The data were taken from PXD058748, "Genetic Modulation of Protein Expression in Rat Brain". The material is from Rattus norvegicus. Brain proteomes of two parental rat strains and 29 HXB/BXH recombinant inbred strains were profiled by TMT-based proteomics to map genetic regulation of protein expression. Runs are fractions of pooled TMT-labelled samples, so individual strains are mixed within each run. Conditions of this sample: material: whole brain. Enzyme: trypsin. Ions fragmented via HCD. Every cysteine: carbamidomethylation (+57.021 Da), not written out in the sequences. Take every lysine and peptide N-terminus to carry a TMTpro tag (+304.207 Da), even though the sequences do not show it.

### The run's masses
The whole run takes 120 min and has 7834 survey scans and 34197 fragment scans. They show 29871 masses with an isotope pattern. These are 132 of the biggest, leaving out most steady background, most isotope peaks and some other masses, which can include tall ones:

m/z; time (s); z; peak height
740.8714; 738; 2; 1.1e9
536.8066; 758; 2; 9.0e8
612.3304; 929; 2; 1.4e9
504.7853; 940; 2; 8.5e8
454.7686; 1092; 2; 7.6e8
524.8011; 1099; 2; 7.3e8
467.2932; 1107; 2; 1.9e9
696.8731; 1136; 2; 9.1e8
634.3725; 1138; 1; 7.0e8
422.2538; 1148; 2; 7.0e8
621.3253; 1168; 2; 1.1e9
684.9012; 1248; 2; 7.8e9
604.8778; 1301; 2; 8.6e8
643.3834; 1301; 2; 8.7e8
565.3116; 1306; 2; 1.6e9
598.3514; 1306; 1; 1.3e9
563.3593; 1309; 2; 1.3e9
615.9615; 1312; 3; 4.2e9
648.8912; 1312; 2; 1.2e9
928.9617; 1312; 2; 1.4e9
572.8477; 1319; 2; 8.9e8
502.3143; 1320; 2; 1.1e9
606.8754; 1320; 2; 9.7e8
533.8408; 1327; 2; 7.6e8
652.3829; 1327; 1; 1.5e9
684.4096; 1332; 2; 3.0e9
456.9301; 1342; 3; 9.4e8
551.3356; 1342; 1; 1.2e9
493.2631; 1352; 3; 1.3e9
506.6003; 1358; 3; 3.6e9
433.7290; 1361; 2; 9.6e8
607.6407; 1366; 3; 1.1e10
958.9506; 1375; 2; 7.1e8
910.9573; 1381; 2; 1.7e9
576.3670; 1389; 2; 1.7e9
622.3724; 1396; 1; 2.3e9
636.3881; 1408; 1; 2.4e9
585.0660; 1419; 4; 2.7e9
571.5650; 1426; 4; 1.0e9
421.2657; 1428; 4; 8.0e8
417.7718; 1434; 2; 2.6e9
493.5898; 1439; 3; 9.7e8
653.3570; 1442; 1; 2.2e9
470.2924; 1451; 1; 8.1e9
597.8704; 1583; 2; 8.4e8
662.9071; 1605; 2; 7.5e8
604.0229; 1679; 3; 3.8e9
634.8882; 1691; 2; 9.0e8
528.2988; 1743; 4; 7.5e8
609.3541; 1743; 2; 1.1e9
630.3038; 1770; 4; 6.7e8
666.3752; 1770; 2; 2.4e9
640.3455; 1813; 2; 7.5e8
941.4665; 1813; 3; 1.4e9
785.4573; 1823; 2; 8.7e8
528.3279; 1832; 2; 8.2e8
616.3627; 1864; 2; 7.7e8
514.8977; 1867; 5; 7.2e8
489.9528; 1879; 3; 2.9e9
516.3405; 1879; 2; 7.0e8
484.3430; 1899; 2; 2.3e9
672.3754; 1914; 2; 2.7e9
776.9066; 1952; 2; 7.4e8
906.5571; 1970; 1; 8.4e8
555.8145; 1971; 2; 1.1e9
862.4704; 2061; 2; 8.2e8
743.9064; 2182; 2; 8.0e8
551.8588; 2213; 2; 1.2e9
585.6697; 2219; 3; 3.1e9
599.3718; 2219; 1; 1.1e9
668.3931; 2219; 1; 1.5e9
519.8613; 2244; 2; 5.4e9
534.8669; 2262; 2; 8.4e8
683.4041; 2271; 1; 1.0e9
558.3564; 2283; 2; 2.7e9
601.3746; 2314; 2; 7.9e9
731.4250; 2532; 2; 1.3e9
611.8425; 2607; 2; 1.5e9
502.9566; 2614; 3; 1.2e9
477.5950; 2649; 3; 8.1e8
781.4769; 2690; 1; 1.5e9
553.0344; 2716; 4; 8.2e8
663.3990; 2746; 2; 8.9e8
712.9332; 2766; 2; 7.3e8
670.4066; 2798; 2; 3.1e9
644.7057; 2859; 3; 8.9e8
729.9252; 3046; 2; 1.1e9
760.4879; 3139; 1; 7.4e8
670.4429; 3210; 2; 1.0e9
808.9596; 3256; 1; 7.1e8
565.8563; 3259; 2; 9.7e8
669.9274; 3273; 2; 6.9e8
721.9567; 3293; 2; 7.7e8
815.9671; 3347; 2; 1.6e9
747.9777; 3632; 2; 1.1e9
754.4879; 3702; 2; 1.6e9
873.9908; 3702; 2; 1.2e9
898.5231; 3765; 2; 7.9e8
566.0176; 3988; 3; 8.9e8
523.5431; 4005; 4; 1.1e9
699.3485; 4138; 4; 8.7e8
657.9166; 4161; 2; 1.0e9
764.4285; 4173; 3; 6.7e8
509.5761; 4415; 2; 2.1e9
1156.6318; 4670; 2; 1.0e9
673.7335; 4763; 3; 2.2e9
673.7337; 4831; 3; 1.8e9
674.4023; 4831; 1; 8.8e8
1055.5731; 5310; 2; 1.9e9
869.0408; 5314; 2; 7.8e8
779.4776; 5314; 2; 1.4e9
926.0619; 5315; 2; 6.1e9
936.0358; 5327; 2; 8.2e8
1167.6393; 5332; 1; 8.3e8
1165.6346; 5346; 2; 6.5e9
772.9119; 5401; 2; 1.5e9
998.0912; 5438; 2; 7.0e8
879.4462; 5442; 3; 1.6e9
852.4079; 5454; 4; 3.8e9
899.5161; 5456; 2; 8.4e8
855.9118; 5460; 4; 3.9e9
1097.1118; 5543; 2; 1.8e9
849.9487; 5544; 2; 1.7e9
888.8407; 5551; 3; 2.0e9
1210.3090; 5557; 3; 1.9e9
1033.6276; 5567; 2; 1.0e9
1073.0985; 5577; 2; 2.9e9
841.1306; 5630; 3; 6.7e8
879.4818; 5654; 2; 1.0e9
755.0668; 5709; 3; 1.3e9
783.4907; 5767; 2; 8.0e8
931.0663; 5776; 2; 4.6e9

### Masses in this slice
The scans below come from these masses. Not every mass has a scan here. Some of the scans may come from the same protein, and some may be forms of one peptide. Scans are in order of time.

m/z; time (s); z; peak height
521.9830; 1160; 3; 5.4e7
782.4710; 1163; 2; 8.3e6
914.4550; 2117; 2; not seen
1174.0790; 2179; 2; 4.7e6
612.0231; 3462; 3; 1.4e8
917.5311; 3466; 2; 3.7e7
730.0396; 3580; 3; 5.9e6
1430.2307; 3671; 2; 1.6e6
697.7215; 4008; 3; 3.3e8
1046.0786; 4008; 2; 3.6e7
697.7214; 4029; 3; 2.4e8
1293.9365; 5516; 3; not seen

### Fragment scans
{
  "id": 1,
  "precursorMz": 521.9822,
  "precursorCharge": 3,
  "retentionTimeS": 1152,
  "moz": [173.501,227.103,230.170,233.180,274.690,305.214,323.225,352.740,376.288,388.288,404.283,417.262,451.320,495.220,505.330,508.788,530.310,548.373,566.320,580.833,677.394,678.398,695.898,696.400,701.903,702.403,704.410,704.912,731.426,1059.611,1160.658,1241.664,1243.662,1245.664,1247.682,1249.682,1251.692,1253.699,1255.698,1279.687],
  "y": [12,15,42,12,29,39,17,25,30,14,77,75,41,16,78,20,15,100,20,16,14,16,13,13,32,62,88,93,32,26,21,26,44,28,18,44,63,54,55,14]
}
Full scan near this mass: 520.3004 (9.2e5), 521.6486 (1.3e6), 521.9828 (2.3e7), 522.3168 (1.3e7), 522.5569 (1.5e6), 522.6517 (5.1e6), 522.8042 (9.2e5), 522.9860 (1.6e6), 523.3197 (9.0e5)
Peptide matches:
1. VTPEERPK - 99%
Protein: Glucose-6-phosphate 1-dehydrogenase (G6pdx, P05370)
Fragment annotation: internal PE at 227.10, y2(2+) at 274.69, intact tag at 305.21, y3(2+) at 352.74, a1 at 376.29, b1 at 404.28, y4(2+) at 417.26, y1 at 451.32, b2 at 505.33, b6(2+) at 508.79, y6(2+) at 530.31, y2 at 548.37, y7(2+) at 580.83, b4 at 731.43, y6 at 1059.61, y7 at 1160.66

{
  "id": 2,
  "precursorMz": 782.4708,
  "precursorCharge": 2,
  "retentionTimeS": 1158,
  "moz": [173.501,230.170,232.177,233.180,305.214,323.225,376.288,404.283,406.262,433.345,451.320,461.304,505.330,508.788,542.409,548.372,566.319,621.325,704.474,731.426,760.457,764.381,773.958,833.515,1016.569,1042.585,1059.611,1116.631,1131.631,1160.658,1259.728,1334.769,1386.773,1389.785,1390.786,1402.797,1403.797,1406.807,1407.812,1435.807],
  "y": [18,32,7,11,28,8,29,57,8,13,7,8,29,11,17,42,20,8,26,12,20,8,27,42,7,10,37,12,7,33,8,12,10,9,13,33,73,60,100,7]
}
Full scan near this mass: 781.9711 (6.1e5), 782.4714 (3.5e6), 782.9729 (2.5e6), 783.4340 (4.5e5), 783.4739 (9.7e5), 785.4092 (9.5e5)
The same neutral mass as scan 1, in a different charge state and at about the same time. Shared peaks include that scan's b1, b2, b4, b6(2+), y1, y2, y6 and y7.
Peptide matches:
1. VTPEERPK - 99%
Protein: Glucose-6-phosphate 1-dehydrogenase (G6pdx, P05370)
Fragment annotation: intact tag at 305.21, a1 at 376.29, b1 at 404.28, y1 at 451.32, b2 at 505.33, b6(2+) at 508.79, y2 at 548.37, y3 at 704.47, b4 at 731.43, precursor-NH3(2+) at 773.96, y4 at 833.52, b6 at 1016.57, y6-NH3 at 1042.59, y6 at 1059.61, y7 at 1160.66

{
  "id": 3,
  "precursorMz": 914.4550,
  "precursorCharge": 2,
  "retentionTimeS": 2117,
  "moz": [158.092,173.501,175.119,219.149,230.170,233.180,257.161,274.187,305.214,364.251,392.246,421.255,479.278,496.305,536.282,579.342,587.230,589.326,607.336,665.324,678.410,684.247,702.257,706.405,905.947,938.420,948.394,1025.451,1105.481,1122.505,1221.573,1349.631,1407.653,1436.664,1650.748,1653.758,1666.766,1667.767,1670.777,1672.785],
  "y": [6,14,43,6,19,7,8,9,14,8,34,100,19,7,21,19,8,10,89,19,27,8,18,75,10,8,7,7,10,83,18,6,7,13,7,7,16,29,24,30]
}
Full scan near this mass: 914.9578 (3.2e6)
Peptide matches:
1. SSQVPSGSEEDFVR - 99%
Protein: Interleukin-6 receptor subunit beta (Il6st, P40190)
Fragment annotation: y1-NH3 at 158.09, y1 at 175.12, y2-NH3 at 257.16, y2 at 274.19, intact tag at 305.21, a1 at 364.25, b1 at 392.25, y3 at 421.26, b2 at 479.28, y4 at 536.28, a3 at 579.34, internal PSGSEE at 587.23, b3-H2O at 589.33, b3 at 607.34, y5 at 665.32, a4 at 678.41, b4 at 706.41, precursor-NH3(2+) at 905.95, y8 at 938.42, y9 at 1025.45, y10-NH3 at 1105.48, y10 at 1122.51, y11 at 1221.57, y12 at 1349.63, b11 at 1407.65, y13 at 1436.66

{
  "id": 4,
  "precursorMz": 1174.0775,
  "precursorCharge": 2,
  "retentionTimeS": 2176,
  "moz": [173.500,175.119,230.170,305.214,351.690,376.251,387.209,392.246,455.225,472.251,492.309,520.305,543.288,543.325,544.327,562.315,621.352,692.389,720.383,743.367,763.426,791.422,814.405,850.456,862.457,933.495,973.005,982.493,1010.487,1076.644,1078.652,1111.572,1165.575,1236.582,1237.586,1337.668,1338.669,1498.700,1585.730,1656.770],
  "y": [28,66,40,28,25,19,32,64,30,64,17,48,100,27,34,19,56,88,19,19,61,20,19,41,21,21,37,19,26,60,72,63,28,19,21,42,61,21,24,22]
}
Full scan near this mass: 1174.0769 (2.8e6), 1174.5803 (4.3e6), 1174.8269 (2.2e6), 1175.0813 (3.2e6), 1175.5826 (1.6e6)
Peptide matches:
1. SQTAASCPEPLSAAEAPAER - 99%
Protein: Transmembrane protein 229A (Tmem229a, A0ABK0LBW2)
Fragment annotation: y1 at 175.12, intact tag at 305.21, b1 at 392.25, y4-NH3 at 455.23, y4 at 472.25, a2 at 492.31, b2 at 520.31, y5 at 543.29, b3 at 621.35, b4 at 692.39, y7 at 743.37, b5 at 763.43, y8 at 814.41, b6 at 850.46, a7 at 982.49, b7 at 1010.49, y11 at 1111.57, precursor-NH3(2+) at 1165.58, b9 at 1236.58, b9 13C at 1237.59, y13 at 1337.67, y13 13C at 1338.67

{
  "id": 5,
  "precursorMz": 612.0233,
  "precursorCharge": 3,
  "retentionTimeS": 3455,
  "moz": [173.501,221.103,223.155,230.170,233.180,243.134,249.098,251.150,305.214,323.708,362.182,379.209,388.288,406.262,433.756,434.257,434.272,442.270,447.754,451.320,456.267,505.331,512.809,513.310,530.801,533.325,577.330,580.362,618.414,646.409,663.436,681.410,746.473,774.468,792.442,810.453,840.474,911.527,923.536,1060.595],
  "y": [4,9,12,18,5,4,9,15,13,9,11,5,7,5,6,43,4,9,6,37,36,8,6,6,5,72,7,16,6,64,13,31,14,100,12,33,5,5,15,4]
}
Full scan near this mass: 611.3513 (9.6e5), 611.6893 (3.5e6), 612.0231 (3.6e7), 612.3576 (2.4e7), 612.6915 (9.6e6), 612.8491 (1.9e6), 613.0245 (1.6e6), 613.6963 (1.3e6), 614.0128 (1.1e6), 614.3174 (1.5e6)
Peptide matches:
1. EVLQHLETEK - 99%
Protein: Geranylgeranyl transferase type-2 subunit alpha (Rabggta, Q08602)
Fragment annotation: internal HL-CO at 223.16, internal LE at 243.13, internal HL at 251.15, intact tag at 305.21, internal LQH at 379.21, a1 at 406.26, b1 at 434.26, b5-NH3(2+) at 447.75, y1 at 451.32, b5(2+) at 456.27, a2 at 505.33, b6(2+) at 512.81, b6(2+) 13C at 513.31, y6(2+) at 530.80, b2 at 533.33, b7(2+) at 577.33, y2 at 580.36, a3 at 618.41, b3 at 646.41, y3 at 681.41, a4 at 746.47, b4 at 774.47, y4-H2O at 792.44, y4 at 810.45, b5 at 911.53, y5 at 923.54, y6 at 1060.60

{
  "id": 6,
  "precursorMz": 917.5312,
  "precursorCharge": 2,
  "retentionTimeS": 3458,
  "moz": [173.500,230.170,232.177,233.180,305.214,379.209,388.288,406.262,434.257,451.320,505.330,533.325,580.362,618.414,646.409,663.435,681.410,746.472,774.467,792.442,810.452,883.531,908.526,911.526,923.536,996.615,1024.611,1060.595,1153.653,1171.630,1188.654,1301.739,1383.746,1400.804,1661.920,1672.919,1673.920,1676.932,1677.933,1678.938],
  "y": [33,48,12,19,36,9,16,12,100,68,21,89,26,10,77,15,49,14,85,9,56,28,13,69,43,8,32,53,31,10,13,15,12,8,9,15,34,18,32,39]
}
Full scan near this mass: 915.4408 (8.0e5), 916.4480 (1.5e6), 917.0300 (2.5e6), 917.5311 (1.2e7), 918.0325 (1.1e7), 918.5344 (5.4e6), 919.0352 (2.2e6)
Same neutral mass as scan 5, in a different charge state and at about the same time. The peaks in common include that scan's b4, b5, y1, y2, y3, y4, y5 and y6.
Peptide matches:
1. EVLQHLETEK - 99%
Protein: Geranylgeranyl transferase type-2 subunit alpha (Rabggta, Q08602)
Fragment annotation: intact tag at 305.21, internal LQH at 379.21, a1 at 406.26, b1 at 434.26, y1 at 451.32, a2 at 505.33, b2 at 533.33, y2 at 580.36, a3 at 618.41, b3 at 646.41, y3 at 681.41, a4 at 746.47, b4 at 774.47, y4-H2O at 792.44, y4 at 810.45, a5 at 883.53, precursor-H2O(2+) at 908.53, b5 at 911.53, y5 at 923.54, a6 at 996.62, b6 at 1024.61, y6 at 1060.60, b7 at 1153.65, y7-NH3 at 1171.63, y7 at 1188.65, y8 at 1301.74, b9 at 1383.75, y9 at 1400.80

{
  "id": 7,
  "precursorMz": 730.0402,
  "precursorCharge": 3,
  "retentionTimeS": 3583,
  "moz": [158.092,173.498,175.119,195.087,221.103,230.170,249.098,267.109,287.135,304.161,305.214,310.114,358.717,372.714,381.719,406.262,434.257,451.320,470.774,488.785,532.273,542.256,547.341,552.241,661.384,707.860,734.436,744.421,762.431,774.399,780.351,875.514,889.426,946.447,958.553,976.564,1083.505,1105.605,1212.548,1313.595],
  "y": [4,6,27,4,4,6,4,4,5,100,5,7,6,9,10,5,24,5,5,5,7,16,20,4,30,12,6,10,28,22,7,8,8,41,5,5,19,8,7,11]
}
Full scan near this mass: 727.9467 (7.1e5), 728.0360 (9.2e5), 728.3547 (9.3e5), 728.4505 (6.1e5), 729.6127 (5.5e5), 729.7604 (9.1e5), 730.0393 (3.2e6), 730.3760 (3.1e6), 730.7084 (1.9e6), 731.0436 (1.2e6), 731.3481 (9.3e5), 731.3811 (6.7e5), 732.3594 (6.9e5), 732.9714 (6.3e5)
Peptide matches:
1. EINTLTEHGDLELDER - 99%
Protein: Zinc finger ZZ-type and EF-hand domain containing 1 (Zzef1, D3ZG78)
Fragment annotation: y1-NH3 at 158.09, y1 at 175.12, internal HG at 195.09, internal EH-H2O at 249.10, internal EH at 267.11, y2-NH3 at 287.14, y2 at 304.16, intact tag at 305.21, internal HGD at 310.11, a1 at 406.26, b1 at 434.26, y4 at 532.27, y9(2+) at 542.26, b2 at 547.34, b3 at 661.38, b10(2+) at 707.86, a4 at 734.44, b4-H2O at 744.42, b4 at 762.43, y6 at 774.40, b5 at 875.51, y7 at 889.43, y8 at 946.45, b6-H2O at 958.55, b6 at 976.56, y9 at 1083.51, b7 at 1105.61, y10 at 1212.55, y11 at 1313.60

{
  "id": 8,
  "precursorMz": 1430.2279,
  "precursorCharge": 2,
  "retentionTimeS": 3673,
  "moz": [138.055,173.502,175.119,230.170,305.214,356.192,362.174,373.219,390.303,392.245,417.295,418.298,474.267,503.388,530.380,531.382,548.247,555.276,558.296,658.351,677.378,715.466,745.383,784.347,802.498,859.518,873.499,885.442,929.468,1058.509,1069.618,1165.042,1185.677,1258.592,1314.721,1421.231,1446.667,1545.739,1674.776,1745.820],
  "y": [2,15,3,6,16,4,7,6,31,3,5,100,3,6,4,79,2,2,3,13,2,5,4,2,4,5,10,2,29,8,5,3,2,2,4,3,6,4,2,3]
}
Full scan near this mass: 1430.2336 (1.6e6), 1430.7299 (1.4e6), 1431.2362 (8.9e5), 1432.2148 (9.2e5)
Peptide matches:
1. LLPSSGPSAAEVSTAEEPSSPSTPTR - 99%
Protein: Zinc finger ZZ-type and EF-hand domain containing 1 (Zzef1, D3ZG78)
Fragment annotation: y1 at 175.12, intact tag at 305.21, y3-NH3 at 356.19, y3 at 373.22, a1 at 390.30, b1 at 418.30, y4 at 474.27, a2 at 503.39, b2 at 531.38, internal PSAAEV at 555.28, y6 at 658.35, b4 at 715.47, y7 at 745.38, b5 at 802.50, b6 at 859.52, y9 at 929.47, y10 at 1058.51, y24(2+) at 1165.04, b10 at 1185.68, y12 at 1258.59, b11 at 1314.72, precursor-H2O(2+) at 1421.23, y14 at 1446.67, y15 at 1545.74, y16 at 1674.78, y17 at 1745.82

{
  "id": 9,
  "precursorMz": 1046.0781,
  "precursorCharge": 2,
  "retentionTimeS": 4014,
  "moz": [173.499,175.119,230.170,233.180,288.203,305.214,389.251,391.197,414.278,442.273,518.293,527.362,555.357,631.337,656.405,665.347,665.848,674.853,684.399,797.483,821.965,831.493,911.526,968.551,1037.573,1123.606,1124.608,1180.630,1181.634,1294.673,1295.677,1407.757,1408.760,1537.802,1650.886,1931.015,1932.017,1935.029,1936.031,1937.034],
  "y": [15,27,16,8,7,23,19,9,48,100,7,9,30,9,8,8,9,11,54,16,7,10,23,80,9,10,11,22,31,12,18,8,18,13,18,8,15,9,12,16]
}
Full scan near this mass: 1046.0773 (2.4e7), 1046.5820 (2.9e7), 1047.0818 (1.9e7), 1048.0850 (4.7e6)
Peptide matches:
1. HLEINPDHSIIETLR - 99%
Protein: Heat shock protein HSP 90-alpha (Hsp90aa1, P82995)
Fragment annotation: y1 at 175.12, y2 at 288.20, intact tag at 305.21, y3 at 389.25, a1 at 414.28, b1 at 442.27, y4 at 518.29, a2 at 527.36, b2 at 555.36, a3 at 656.41, b9-H2O(2+) at 665.35, b9-H2O(2+) 13C at 665.85, b3 at 684.40, b4 at 797.48, y7 at 831.49, b5 at 911.53, y8 at 968.55, precursor-NH3(2+) at 1037.57, b7 at 1123.61, b7 13C at 1124.61, y10 at 1180.63, y10 13C at 1181.63, y11 at 1294.67, y11 13C at 1295.68, y12 at 1407.76

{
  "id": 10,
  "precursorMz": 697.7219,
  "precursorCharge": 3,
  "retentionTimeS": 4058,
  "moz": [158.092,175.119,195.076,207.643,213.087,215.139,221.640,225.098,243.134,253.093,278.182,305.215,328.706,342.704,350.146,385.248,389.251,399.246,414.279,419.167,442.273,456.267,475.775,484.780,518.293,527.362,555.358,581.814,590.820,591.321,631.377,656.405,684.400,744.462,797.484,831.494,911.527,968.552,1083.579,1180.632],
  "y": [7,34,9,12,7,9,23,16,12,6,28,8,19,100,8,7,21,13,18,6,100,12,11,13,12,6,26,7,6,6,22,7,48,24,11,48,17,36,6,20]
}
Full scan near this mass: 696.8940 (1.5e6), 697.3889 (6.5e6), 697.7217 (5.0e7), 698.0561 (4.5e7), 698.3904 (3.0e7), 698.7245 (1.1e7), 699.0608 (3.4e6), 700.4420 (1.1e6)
The same neutral mass as scan 9, in a different charge state. Shared peaks include that scan's b4, b5, y1, y3, y4, y7, y8 and y10.
Peptide matches:
1. HLEINPDHSIIETLR - 99%
Protein: Heat shock protein HSP 90-alpha (Hsp90aa1, P82995)
Fragment annotation: y1-NH3 at 158.09, y1 at 175.12, internal PD at 213.09, internal TL at 215.14, b1(2+) at 221.64, internal HS at 225.10, internal LE at 243.13, internal DH at 253.09, b2(2+) at 278.18, intact tag at 305.22, b3(2+) at 342.70, internal PDH at 350.15, y3 at 389.25, b4(2+) at 399.25, a1 at 414.28, b1 at 442.27, b5(2+) at 456.27, y8-H2O(2+) at 475.78, y8(2+) at 484.78, y4 at 518.29, a2 at 527.36, b2 at 555.36, y10-H2O(2+) at 581.81, y10(2+) at 590.82, y10(2+) 13C at 591.32, y5 at 631.38, a3 at 656.41, b3 at 684.40, y6 at 744.46, b4 at 797.48, y7 at 831.49, b5 at 911.53, y8 at 968.55, y9 at 1083.58, y10 at 1180.63

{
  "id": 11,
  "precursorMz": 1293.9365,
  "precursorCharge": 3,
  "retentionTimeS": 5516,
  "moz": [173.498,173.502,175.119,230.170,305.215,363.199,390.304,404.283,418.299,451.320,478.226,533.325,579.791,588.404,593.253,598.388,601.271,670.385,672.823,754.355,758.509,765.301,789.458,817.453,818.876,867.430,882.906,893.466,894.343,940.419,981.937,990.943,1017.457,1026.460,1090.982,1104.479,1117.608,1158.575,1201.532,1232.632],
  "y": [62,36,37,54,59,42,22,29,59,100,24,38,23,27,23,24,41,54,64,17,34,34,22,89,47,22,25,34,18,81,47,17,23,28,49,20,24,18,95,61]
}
Peptide matches:
1. LGLGIDEDDPTVDDTSAAVTEEMPPLEGDDDTSR - 90%
Protein: Heat shock protein HSP 90-alpha (Hsp90aa1, P82995)
Fragment annotation: y1 at 175.12, intact tag at 305.22, y3 at 363.20, a1 at 390.30, b1 at 418.30, y4 at 478.23, b3 at 588.40, y5 at 593.25, y11(2+) at 601.27, b5 at 758.51, y7 at 765.30, y8 at 894.34, y10 at 1104.48, b8 at 1117.61, y11 at 1201.53, b9 at 1232.63

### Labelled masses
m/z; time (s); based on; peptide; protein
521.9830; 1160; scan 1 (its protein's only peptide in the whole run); VTPEERPK; G6pdx (rests on one peptide)
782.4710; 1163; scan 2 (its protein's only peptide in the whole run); VTPEERPK; G6pdx (rests on one peptide)
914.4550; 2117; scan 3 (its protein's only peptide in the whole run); SSQVPSGSEEDFVR; Il6st (rests on one peptide)
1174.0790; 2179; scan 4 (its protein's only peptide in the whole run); SQTAASCPEPLSAAEAPAER; Tmem229a (rests on one peptide)
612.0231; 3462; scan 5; EVLQHLETEK; Rabggta
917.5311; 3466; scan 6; EVLQHLETEK; Rabggta
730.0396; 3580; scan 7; EINTLTEHGDLELDER; Zzef1
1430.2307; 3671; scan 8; LLPSSGPSAAEVSTAEEPSSPSTPTR; Zzef1
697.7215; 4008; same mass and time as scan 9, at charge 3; HLEINPDHSIIETLR; Hsp90aa1
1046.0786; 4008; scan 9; HLEINPDHSIIETLR; Hsp90aa1
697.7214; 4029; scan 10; HLEINPDHSIIETLR; Hsp90aa1
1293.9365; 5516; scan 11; LGLGIDEDDPTVDDTSAAVTEEMPPLEGDDDTSR; Hsp90aa1

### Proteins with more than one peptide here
- Scans 7 and 8: 2 peptides of Zinc finger ZZ-type and EF-hand domain containing 1 (Zzef1, D3ZG78). These scans cover residues 1497-1522 and 2420-2435 of its 2965 residues.
- Scans 9, 10 and 11: 2 peptides of Heat shock protein HSP 90-alpha (Hsp90aa1, P82995). These scans cover residues 634-648 and 695-728 of its 733 residues.